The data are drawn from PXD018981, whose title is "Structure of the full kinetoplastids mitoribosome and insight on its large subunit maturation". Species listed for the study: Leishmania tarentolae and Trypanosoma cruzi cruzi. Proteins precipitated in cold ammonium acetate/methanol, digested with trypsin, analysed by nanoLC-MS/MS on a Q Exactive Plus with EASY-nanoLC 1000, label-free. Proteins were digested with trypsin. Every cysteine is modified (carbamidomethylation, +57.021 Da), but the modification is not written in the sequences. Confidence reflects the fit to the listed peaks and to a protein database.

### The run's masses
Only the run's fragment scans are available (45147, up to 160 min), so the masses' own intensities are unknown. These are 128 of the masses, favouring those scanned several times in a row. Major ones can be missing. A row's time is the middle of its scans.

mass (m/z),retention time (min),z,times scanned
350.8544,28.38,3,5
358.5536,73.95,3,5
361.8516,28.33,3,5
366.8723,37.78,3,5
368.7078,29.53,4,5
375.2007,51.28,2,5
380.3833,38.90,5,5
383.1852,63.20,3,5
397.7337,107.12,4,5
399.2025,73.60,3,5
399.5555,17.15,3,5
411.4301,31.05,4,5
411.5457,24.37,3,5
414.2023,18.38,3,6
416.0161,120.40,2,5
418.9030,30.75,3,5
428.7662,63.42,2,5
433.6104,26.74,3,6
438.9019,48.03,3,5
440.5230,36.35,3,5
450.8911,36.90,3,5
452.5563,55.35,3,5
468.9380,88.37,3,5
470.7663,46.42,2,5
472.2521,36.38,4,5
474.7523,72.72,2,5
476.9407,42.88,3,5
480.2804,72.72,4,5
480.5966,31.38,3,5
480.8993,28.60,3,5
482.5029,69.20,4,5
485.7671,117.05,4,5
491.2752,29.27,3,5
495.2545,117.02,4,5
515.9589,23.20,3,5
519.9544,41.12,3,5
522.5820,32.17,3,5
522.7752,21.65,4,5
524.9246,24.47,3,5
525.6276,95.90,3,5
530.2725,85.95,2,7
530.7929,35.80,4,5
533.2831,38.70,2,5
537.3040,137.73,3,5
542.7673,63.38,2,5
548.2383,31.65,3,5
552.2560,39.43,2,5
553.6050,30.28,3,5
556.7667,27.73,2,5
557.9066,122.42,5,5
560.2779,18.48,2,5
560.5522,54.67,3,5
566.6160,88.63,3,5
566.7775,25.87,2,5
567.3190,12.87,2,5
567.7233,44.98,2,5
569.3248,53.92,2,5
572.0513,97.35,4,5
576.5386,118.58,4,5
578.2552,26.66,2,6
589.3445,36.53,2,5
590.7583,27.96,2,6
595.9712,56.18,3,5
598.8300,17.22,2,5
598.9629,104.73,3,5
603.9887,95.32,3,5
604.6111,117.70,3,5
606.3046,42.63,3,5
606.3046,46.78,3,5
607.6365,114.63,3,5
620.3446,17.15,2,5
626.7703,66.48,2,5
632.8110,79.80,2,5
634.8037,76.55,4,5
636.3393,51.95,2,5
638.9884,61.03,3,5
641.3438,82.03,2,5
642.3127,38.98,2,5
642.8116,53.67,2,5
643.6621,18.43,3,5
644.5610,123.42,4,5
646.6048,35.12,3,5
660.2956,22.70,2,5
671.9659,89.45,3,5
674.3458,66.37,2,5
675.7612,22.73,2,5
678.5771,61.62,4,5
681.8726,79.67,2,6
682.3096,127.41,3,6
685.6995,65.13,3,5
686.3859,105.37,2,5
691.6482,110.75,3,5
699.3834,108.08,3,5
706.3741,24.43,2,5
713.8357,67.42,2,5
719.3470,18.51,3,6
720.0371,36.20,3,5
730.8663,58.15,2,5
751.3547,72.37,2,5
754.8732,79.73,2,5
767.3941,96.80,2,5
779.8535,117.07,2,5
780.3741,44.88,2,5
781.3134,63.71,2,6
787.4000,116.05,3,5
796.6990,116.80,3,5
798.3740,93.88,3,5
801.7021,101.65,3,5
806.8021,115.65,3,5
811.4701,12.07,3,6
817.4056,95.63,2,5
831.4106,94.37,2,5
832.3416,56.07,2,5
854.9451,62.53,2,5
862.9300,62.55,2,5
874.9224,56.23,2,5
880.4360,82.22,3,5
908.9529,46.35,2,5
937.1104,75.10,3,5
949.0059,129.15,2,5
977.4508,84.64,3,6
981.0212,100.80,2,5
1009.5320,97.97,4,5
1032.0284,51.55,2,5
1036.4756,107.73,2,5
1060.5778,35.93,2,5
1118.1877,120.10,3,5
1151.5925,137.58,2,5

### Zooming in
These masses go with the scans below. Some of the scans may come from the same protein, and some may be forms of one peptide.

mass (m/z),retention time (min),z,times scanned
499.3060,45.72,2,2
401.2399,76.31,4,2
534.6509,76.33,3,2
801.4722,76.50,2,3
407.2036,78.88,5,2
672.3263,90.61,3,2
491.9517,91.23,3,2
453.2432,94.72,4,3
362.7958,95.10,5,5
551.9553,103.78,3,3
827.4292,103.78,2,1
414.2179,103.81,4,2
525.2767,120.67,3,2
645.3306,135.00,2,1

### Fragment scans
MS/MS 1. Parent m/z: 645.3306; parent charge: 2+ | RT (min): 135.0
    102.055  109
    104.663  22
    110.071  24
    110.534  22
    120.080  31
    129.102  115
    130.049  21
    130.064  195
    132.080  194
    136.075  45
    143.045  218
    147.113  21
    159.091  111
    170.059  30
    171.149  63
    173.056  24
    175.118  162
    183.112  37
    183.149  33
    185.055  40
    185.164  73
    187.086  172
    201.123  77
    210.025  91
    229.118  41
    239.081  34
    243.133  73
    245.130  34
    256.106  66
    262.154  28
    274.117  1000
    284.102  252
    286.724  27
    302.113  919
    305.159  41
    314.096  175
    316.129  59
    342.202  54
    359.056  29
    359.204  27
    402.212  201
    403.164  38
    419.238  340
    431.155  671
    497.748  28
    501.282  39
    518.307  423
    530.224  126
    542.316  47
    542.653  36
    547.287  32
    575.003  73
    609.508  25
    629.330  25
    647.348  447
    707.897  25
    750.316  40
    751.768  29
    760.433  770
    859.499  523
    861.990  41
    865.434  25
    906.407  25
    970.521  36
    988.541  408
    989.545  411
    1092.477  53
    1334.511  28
Shortlist:
1) DWEVIEVPFR | secure, 99%
Annotated peaks:
mz,ion
175.118,y1
419.238,y3
518.307,y4
647.348,y5
760.433,y6
859.499,y7
988.541,y8
302.113,b2
431.155,b3
530.224,b4
305.159,y2-NH3
402.212,y3-NH3
501.282,y4-NH3
284.102,b2-H2O
274.117,a2
403.164,a3
201.123,int. EV-CO
229.118,int. EV
243.133,int. IE
245.130,int. PF
316.129,int. WE
342.202,int. EVI
102.055,Imm-E
120.080,Imm-F
159.091,Imm-W
989.545,y8 13C

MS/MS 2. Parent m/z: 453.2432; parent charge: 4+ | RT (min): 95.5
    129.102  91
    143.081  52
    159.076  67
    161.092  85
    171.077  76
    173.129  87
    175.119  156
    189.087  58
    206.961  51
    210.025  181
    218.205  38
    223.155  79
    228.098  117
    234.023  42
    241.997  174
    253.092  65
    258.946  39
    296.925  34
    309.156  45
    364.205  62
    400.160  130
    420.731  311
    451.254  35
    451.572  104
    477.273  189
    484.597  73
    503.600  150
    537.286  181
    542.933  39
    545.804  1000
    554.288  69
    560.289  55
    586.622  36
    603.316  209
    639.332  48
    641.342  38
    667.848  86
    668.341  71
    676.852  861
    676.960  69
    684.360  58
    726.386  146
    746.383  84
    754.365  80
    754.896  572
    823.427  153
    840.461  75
Shortlist:
1) ISTGVFDHLPFQHRR | secure, 99%
Annotated peaks:
mz,ion
175.119,y1
840.461,y6
420.731,y6^2
477.273,y7^2
545.804,y8^2
364.205,y8^3
603.316,y9^2
676.852,y10^2
451.572,y10^3
726.386,y11^2
484.597,y11^3
754.896,y12^2
503.600,y12^3
537.286,y13^3
451.254,y3-NH3
823.427,y6-NH3
667.848,y10-H2O^2
668.341,y10-NH3^2
746.383,y12-NH3^2
173.129,a2
159.076,int. TG
161.092,int. ST-CO
171.077,int. ST-H2O
189.087,int. ST
253.092,int. DH
400.160,int. FDH

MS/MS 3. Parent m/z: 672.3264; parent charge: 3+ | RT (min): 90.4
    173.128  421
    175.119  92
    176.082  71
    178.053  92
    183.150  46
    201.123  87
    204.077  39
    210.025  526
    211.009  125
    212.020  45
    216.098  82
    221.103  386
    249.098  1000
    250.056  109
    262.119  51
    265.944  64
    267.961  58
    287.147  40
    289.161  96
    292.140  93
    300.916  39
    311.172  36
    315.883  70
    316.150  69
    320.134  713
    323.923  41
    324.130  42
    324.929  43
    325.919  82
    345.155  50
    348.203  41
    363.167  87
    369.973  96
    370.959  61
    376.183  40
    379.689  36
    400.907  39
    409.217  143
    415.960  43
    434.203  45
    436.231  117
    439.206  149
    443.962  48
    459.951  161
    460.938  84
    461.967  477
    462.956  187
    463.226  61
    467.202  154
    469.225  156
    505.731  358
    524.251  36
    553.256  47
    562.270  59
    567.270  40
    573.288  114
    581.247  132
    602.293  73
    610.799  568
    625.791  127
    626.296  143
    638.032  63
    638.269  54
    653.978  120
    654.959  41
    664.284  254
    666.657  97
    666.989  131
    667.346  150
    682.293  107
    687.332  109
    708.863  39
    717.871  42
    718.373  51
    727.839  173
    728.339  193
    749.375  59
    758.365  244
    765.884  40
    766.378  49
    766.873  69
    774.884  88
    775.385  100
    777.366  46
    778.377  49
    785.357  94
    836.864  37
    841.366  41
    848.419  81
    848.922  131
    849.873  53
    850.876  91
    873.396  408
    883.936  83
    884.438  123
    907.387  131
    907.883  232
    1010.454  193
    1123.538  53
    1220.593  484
Shortlist:
1) (-17.03)-QHAFNTLPLHDANHFGGR | secure, 99%
Annotated peaks:
mz,ion
175.119,y1
289.161,y3
436.231,y4
573.288,y5
287.147,y5^2
687.332,y6
758.365,y7
379.689,y7^2
873.396,y8
1010.454,y9
505.731,y9^2
1123.538,y10
562.270,y10^2
1220.593,y11
610.799,y11^2
667.346,y12^2
717.871,y13^2
774.884,y14^2
848.419,y15^2
883.936,y16^2
249.098,b2
320.134,b3
467.202,b4
581.247,b5
682.293,b6
602.293,y11-NH3^2
708.863,y13-H2O^2
765.884,y14-H2O^2
766.378,y14-NH3^2
664.284,b6-H2O
777.366,b7-H2O
221.103,a2
292.140,a3
439.206,a4
666.657,precursor-NH3^3
216.098,int. NT
262.119,int. FN
324.130,int. HDA
345.155,int. FNT-H2O
348.203,int. PLH
363.167,int. FNT
434.203,int. AFNT
463.226,int. PLHD
666.989,precursor-NH3^3 13C
718.373,y13^2 13C
766.873,y14-NH3^2 13C
775.385,y14^2 13C
848.922,y15^2 13C
884.438,y16^2 13C

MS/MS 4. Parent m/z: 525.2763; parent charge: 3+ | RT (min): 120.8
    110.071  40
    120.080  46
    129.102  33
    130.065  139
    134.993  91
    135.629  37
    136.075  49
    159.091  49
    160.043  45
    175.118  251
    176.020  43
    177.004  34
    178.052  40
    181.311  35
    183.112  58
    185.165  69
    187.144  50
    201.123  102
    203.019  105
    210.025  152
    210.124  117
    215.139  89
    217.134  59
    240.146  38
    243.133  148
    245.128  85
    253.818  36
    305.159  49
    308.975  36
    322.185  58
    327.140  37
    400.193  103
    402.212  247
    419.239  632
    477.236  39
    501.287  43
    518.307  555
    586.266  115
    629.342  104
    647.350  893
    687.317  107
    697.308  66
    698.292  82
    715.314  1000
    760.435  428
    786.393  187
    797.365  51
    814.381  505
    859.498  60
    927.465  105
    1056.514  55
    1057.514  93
Against scan 1, this peptide measures about 284.16 Da heavier. Shared peaks include that scan's y1, y3, y4, y5, y6 and y7. Shifted by that mass: scan 1's b2 to 586.266 (b4 here), b3 to 715.314 (b5 here), b4 to 814.381 (b6 here).
Shortlist:
1) QRDWEVIEVPFR | secure, 99%
Annotated peaks:
mz,ion
175.118,y1
322.185,y2
419.239,y3
210.124,y3^2
518.307,y4
647.350,y5
760.435,y6
859.498,y7
400.193,b3
586.266,b4
715.314,b5
814.381,b6
927.465,b7
1056.514,b8
305.159,y2-NH3
402.212,y3-NH3
629.342,y5-H2O
697.308,b5-H2O
698.292,b5-NH3
687.317,a5
215.139,int. IE-CO
217.134,int. PF-CO
243.133,int. IE
245.128,int. PF
120.080,Imm-F
159.091,Imm-W

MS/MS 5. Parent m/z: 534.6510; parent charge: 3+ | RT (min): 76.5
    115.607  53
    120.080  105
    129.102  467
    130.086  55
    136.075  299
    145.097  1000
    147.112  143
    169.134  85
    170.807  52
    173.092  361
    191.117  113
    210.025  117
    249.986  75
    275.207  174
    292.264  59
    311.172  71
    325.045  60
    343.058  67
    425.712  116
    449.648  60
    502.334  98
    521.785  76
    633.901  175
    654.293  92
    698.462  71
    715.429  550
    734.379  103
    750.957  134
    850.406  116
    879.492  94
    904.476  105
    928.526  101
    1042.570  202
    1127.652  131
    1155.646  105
Shortlist:
1) TAYLREIGPVNIKK | secure, 99%
Annotated peaks:
mz,ion
147.112,y1
275.207,y2
502.334,y4
698.462,y6
633.901,y11^2
715.429,y12^2
750.957,y13^2
173.092,b2
734.379,b6
904.476,b8
129.102,y1-H2O
130.086,y1-NH3
145.097,a2
311.172,int. PVN
136.075,Imm-Y

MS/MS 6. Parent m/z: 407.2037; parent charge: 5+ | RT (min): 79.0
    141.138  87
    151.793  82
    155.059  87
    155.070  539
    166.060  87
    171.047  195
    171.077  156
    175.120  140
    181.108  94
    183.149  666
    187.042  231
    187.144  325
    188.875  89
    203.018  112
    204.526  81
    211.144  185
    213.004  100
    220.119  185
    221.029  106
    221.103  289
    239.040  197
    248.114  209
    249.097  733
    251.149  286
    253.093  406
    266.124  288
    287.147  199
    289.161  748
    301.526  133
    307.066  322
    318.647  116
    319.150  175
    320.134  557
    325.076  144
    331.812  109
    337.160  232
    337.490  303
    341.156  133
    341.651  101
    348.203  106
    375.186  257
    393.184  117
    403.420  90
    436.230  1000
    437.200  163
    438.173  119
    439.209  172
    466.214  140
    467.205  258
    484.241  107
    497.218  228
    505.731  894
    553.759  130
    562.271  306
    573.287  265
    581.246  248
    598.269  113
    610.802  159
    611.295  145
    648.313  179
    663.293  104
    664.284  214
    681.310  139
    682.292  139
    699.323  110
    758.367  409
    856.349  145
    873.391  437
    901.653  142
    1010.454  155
Against scan 3, the neutral mass is about 17.02 Da heavier. The peaks in common include scan 3's y5, y5^2, y7, y8, y9, y9^2, y10^2 and y11^2. Shifted by that mass: that scan's b2 to 266.124, b3 to 337.160, b5 to 598.269, b6 to 699.323.
Shortlist:
1) QHAFNTLPLHDANHFGGR | secure, 99%
Annotated peaks:
mz,ion
175.120,y1
289.161,y3
436.230,y4
573.287,y5
287.147,y5^2
758.367,y7
873.391,y8
437.200,y8^2
1010.454,y9
505.731,y9^2
337.490,y9^3
562.271,y10^2
375.186,y10^3
610.802,y11^2
266.124,b2
337.160,b3
598.269,b5
699.323,b6
497.218,y9-NH3^2
553.759,y10-NH3^2
248.114,b2-H2O
249.097,b2-NH3
319.150,b3-H2O
320.134,b3-NH3
466.214,b4-H2O
467.205,b4-NH3
581.246,b5-NH3
681.310,b6-H2O
682.292,b6-NH3
341.156,b6-H2O^2
341.651,b6-NH3^2
183.149,int. LP-CO
211.144,int. LP
251.149,int. LH
253.093,int. HD
348.203,int. PLH
438.173,int. HDAN
648.313,int. PLHDAN

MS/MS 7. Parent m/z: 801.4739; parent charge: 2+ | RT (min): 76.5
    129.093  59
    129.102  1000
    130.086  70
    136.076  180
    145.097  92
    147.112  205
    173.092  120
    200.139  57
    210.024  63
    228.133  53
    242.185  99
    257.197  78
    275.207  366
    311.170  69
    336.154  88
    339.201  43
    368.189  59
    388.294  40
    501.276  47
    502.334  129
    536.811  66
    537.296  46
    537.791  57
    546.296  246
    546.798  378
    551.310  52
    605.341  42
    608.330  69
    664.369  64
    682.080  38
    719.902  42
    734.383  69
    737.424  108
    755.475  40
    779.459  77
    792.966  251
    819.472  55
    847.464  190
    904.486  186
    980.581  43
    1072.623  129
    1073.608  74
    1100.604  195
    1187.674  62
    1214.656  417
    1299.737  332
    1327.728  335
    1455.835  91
Same neutral mass as scan 5, in a different charge state and at about the same time. Shared peaks include that scan's b2, b6, b8, y1, y2 and y4.
Shortlist:
1) TAYLREIGPVNIKK | secure, 99%
Annotated peaks:
mz,ion
147.112,y1
275.207,y2
388.294,y3
502.334,y4
755.475,y7
173.092,b2
336.154,b3
605.341,b5
734.383,b6
847.464,b7
904.486,b8
501.276,b9^2
1100.604,b10
1214.656,b11
1327.728,b12
664.369,b12^2
1455.835,b13
129.102,y1-H2O
130.086,y1-NH3
257.197,y2-H2O
980.581,y9-NH3
719.902,b13-NH3^2
145.097,a2
819.472,a7
1299.737,a12
792.966,precursor-NH3^2
200.139,int. NI-CO
228.133,int. NI
242.185,int. IK
311.170,int. PVN
136.076,Imm-Y

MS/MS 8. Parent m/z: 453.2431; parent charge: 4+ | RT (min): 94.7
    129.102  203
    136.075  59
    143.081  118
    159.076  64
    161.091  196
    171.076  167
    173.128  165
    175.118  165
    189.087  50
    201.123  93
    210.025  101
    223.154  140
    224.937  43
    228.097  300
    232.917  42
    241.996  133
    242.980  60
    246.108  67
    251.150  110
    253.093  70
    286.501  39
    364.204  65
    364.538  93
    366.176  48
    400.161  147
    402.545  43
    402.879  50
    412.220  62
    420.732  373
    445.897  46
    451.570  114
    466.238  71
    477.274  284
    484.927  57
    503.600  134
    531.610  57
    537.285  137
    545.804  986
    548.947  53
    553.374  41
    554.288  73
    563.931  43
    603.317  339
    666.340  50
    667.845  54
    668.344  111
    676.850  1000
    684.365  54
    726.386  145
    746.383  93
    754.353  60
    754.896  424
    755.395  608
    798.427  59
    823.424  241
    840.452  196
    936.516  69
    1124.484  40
The same precursor as scan 2. Shared peaks include scan 2's y8^3, y9^2, y10^2, y10^3, y11^2, y12^2, y12^3 and y13^3.
Shortlist:
1) ISTGVFDHLPFQHRR | secure, 99%
Annotated peaks:
mz,ion
175.118,y1
840.452,y6
420.732,y6^2
477.274,y7^2
545.804,y8^2
364.204,y8^3
603.317,y9^2
402.545,y9^3
676.850,y10^2
451.570,y10^3
726.386,y11^2
754.896,y12^2
503.600,y12^3
537.285,y13^3
201.123,b2
823.424,y6-NH3
412.220,y6-NH3^2
936.516,y7-NH3
667.845,y10-H2O^2
668.344,y10-NH3^2
746.383,y12-NH3^2
173.128,a2
159.076,int. TG
161.091,int. ST-CO
171.076,int. ST-H2O
189.087,int. ST
223.154,int. HL-CO
228.097,int. STG-H2O
246.108,int. STG
251.150,int. HL
253.093,int. DH
366.176,int. DHL
400.161,int. FDH
402.879,y9^3 13C
755.395,y12^2 13C

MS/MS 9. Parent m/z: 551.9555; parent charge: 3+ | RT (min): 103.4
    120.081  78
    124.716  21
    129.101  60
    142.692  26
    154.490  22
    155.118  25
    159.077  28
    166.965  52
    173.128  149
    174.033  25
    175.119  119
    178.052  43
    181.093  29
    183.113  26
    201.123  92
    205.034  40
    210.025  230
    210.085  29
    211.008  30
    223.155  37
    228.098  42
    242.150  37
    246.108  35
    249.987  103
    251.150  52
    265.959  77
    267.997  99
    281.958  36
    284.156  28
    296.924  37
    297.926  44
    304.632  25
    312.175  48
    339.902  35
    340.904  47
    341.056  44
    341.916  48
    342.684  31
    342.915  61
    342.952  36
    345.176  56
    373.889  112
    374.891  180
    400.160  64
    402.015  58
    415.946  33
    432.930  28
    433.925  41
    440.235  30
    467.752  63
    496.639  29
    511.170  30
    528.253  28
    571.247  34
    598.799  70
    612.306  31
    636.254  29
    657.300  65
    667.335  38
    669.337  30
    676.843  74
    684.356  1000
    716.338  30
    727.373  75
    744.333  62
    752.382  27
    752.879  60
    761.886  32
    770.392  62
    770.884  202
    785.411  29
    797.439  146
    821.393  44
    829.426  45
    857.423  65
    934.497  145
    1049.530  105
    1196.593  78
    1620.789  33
Against scan 8, this peptide measures about 156.10 Da lighter. Recurring here: that scan's b2 and y1. Moved by the same mass, divided by the ion's charge: that scan's y6 to 684.356 (y5 here), y6^2 to 342.684 (y5^2 here), y8^2 to 467.752 (y7^2 here), y10^2 to 598.799 (y9^2 here), y12^2 to 676.843 (y11^2 here).
Shortlist:
1) ISTGVFDHLPFQHR | secure, 99%
Annotated peaks:
mz,ion
175.119,y1
312.175,y2
440.235,y3
684.356,y5
342.684,y5^2
797.439,y6
934.497,y7
467.752,y7^2
1049.530,y8
1196.593,y9
598.799,y9^2
676.843,y11^2
727.373,y12^2
770.884,y13^2
201.123,b2
667.335,y5-NH3
761.886,y13-H2O^2
183.113,b2-H2O
284.156,b3-H2O
173.128,a2
159.077,int. TG
223.155,int. HL-CO
228.098,int. STG-H2O
246.108,int. STG
251.150,int. HL
345.176,int. STGV
400.160,int. FDH
120.081,Imm-F

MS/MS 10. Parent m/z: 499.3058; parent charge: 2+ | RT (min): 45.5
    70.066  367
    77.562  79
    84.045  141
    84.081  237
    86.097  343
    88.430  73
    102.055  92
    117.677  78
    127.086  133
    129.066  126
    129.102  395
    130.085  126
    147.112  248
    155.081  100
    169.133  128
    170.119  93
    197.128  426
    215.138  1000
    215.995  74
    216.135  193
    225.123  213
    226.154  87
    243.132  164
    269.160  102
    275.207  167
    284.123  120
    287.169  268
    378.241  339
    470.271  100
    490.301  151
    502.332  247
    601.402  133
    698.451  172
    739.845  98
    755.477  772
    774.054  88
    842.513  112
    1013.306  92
Against scan 5, the neutral mass is about 604.33 Da lighter. The peaks in common include that scan's y1, y2, y4 and y6.
Shortlist:
1) EIGPVNIKK | secure, 99%
Annotated peaks:
mz,ion
147.112,y1
275.207,y2
502.332,y4
601.402,y5
698.451,y6
755.477,y7
378.241,y7^2
243.132,b2
129.102,y1-H2O
130.085,y1-NH3
225.123,b2-H2O
102.055,a1
215.138,a2
490.301,precursor-H2O^2
127.086,int. GP-CO
155.081,int. GP
169.133,int. PV-CO
197.128,int. PV
70.066,Imm-P
84.045,Imm-E-H2O
84.081,Imm-K-NH3
86.097,Imm-L/I

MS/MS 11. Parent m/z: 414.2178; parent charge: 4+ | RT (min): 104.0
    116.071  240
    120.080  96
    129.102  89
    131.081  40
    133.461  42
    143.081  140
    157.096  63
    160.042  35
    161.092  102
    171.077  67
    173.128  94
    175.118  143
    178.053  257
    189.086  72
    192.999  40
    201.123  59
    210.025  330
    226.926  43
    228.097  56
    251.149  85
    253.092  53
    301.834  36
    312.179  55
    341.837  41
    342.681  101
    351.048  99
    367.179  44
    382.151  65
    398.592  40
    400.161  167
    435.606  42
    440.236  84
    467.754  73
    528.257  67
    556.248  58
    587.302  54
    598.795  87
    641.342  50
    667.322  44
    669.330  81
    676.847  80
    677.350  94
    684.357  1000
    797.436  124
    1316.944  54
The same neutral mass as scan 9, in a different charge state. The peaks in common include scan 9's y2, y3, y5, y5^2, y6, y7^2, y9^2 and y11^2.
Shortlist:
1) ISTGVFDHLPFQHR | secure, 99%
Annotated peaks:
mz,ion
175.118,y1
312.179,y2
440.236,y3
587.302,y4
684.357,y5
342.681,y5^2
797.436,y6
467.754,y7^2
598.795,y9^2
676.847,y11^2
201.123,b2
667.322,y5-NH3
173.128,a2
129.102,int. GV-CO
157.096,int. GV
161.092,int. ST-CO
171.077,int. ST-H2O
189.086,int. ST
251.149,int. HL
253.092,int. DH
400.161,int. FDH
120.080,Imm-F
677.350,y11^2 13C

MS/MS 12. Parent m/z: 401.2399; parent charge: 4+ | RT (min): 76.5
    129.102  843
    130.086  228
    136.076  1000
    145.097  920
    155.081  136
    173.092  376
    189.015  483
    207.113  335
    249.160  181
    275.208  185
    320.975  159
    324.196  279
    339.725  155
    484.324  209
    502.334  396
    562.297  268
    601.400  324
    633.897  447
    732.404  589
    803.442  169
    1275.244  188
Same neutral mass as scan 5, in a different charge state and at about the same time. Shared peaks include that scan's b2, y2, y4 and y11^2.
Shortlist:
1) TAYLREIGPVNIKK | probable, 90%
Annotated peaks:
mz,ion
275.208,y2
502.334,y4
601.400,y5
633.897,y11^2
173.092,b2
129.102,y1-H2O
130.086,y1-NH3
484.324,y4-H2O
155.081,b2-H2O
145.097,a2
562.297,int. YLRE
136.076,Imm-Y

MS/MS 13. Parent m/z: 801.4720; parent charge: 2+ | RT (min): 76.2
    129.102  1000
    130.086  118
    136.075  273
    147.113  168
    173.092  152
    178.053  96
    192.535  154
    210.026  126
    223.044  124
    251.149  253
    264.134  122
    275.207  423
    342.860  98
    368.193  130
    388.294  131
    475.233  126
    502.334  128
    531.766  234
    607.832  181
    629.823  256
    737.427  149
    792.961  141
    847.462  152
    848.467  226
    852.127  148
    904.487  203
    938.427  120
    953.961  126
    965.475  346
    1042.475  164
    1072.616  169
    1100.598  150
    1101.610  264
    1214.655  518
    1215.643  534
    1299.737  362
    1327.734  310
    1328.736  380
The same neutral mass as scan 12, in a different charge state and at about the same time. Shared peaks include that scan's b2, y2 and y4.
Shortlist:
1) TAYLREIGPVNIKK | secure, 99%
Annotated peaks:
mz,ion
147.113,y1
275.207,y2
388.294,y3
502.334,y4
173.092,b2
847.462,b7
904.487,b8
1100.598,b10
1214.655,b11
607.832,b11^2
1327.734,b12
129.102,y1-H2O
130.086,y1-NH3
1072.616,a10
1299.737,a12
792.961,precursor-NH3^2
368.193,int. GPVN
136.075,Imm-Y
1328.736,b12 13C

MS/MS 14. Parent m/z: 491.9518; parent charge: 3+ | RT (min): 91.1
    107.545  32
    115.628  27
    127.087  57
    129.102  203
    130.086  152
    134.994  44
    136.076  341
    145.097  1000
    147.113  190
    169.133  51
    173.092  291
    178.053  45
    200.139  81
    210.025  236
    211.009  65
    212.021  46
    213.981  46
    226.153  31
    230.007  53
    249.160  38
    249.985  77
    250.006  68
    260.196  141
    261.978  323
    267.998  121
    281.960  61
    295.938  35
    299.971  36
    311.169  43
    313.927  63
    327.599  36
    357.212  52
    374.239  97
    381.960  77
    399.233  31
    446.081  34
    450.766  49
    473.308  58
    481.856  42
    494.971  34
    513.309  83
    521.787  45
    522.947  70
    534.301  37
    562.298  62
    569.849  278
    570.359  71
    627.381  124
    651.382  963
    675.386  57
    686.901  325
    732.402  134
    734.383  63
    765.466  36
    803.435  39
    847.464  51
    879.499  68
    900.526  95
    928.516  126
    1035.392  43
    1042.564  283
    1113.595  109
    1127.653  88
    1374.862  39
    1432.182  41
Against scan 13, this peptide measures about 128.10 Da lighter. Shared peaks include scan 13's b2, b7 and y1. Moved by the same mass: scan 13's y3 to 260.196 (y2 here), y4 to 374.239 (y3 here).
Shortlist:
1) TAYLREIGPVNIK | secure, 99%
Annotated peaks:
mz,ion
147.113,y1
260.196,y2
374.239,y3
473.308,y4
570.359,y5
627.381,y6
513.309,y9^2
569.849,y10^2
651.382,y11^2
686.901,y12^2
173.092,b2
734.383,b6
847.464,b7
129.102,y1-H2O
130.086,y1-NH3
357.212,y3-NH3
145.097,a2
311.169,int. PVN
399.233,int. LRE
562.298,int. YLRE
136.076,Imm-Y

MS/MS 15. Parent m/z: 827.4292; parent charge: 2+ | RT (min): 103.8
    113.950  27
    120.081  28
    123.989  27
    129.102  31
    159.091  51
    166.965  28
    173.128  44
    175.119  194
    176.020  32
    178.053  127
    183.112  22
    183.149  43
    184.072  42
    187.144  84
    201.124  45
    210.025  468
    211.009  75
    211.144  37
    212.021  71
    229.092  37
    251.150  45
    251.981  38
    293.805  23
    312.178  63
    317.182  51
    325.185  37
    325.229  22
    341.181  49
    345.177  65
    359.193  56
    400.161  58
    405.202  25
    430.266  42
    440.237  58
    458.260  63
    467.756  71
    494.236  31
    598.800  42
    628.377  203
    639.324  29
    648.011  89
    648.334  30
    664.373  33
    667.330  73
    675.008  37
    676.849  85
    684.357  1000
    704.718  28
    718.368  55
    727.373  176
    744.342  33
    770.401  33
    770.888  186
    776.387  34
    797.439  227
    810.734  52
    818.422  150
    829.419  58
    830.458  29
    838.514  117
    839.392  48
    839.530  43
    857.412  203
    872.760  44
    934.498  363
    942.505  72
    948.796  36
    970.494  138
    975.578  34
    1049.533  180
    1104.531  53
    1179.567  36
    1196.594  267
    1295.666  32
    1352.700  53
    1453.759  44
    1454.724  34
The same neutral mass as scan 9, at another charge and at about the same time. Shared peaks include that scan's y7, y7^2, y8, y9, y9^2, y11^2, y12^2 and y13^2.
Shortlist:
1) ISTGVFDHLPFQHR | secure, 99%
Annotated peaks:
mz,ion
175.119,y1
312.178,y2
440.237,y3
684.357,y5
797.439,y6
934.498,y7
467.756,y7^2
1049.533,y8
1196.594,y9
598.800,y9^2
1295.666,y10
648.334,y10^2
1352.700,y11
676.849,y11^2
1453.759,y12
727.373,y12^2
770.888,y13^2
201.124,b2
359.193,b4
458.260,b5
857.412,b8
970.494,b9
667.330,y5-NH3
1179.567,y9-NH3
639.324,y10-H2O^2
718.368,y12-H2O^2
183.112,b2-H2O
341.181,b4-H2O
839.392,b8-H2O
173.128,a2
430.266,a5
829.419,a8
942.505,a9
818.422,precursor-H2O^2
183.149,int. LP-CO
211.144,int. LP
251.150,int. HL
345.177,int. STGV
400.161,int. FDH
120.081,Imm-F

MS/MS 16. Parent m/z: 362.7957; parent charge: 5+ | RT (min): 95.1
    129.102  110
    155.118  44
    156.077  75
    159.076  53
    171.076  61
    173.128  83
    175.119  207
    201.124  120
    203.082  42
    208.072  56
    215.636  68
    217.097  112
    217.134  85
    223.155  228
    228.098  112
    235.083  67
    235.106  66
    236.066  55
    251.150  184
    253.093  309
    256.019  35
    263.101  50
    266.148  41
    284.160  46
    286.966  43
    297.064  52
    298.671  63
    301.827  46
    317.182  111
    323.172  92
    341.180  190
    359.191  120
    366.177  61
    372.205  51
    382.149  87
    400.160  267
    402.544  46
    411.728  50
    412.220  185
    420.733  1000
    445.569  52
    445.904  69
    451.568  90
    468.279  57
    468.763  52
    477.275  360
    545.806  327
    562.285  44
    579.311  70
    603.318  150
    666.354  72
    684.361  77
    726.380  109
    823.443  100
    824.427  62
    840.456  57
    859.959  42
Same neutral mass as scan 8, at another charge and at about the same time. The peaks in common include scan 8's y6, y6^2, y7^2, y8^2, y9^2, y9^3, y10^3 and y11^2.
Shortlist:
1) ISTGVFDHLPFQHRR | secure, 99%
Annotated peaks:
mz,ion
175.119,y1
468.279,y3
298.671,y4^2
372.205,y5^2
840.456,y6
420.733,y6^2
477.275,y7^2
545.806,y8^2
603.318,y9^2
402.544,y9^3
451.568,y10^3
726.380,y11^2
201.124,b2
359.191,b4
579.311,y4-NH3
823.443,y6-NH3
412.220,y6-NH3^2
468.763,y7-NH3^2
284.160,b3-H2O
341.180,b4-H2O
173.128,a2
159.076,int. TG
223.155,int. HL-CO
235.106,int. FD-CO
251.150,int. HL
253.093,int. DH
263.101,int. FD
366.177,int. DHL
400.160,int. FDH

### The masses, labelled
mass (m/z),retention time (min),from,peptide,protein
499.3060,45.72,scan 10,EIGPVNIKK,Uncharacterized protein (A0A2V2WQ24)
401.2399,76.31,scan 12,TAYLREIGPVNIKK,Uncharacterized protein (A0A2V2WQ24)
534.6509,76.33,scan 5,TAYLREIGPVNIKK,Uncharacterized protein (A0A2V2WQ24)
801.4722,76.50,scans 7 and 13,TAYLREIGPVNIKK,Uncharacterized protein (A0A2V2WQ24)
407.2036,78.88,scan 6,QHAFNTLPLHDANHFGGR,Uncharacterized protein (A0A2V2WQ24)
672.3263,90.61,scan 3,(-17.03)-QHAFNTLPLHDANHFGGR,Uncharacterized protein (A0A2V2WQ24)
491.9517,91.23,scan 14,TAYLREIGPVNIK,Uncharacterized protein (A0A2V2WQ24)
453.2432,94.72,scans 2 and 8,ISTGVFDHLPFQHRR,Uncharacterized protein (A0A2V2WQ24)
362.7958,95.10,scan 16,ISTGVFDHLPFQHRR,Uncharacterized protein (A0A2V2WQ24)
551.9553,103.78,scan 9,ISTGVFDHLPFQHR,Uncharacterized protein (A0A2V2WQ24)
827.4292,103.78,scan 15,ISTGVFDHLPFQHR,Uncharacterized protein (A0A2V2WQ24)
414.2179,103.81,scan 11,ISTGVFDHLPFQHR,Uncharacterized protein (A0A2V2WQ24)
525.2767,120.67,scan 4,QRDWEVIEVPFR,Uncharacterized protein (A0A2V2WQ24)
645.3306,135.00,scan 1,DWEVIEVPFR,Uncharacterized protein (A0A2V2WQ24)

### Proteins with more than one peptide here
- Scans 1, 2, 3, 4, 5, 6, 7, 8, 9, 10, 11, 12, 13, 14, 15 and 16: 8 peptides of Uncharacterized protein (C3747_66g48, A0A2V2WQ24, Trypanosoma cruzi). These scans cover residues 27-73 and 104-115 of its 186 residues.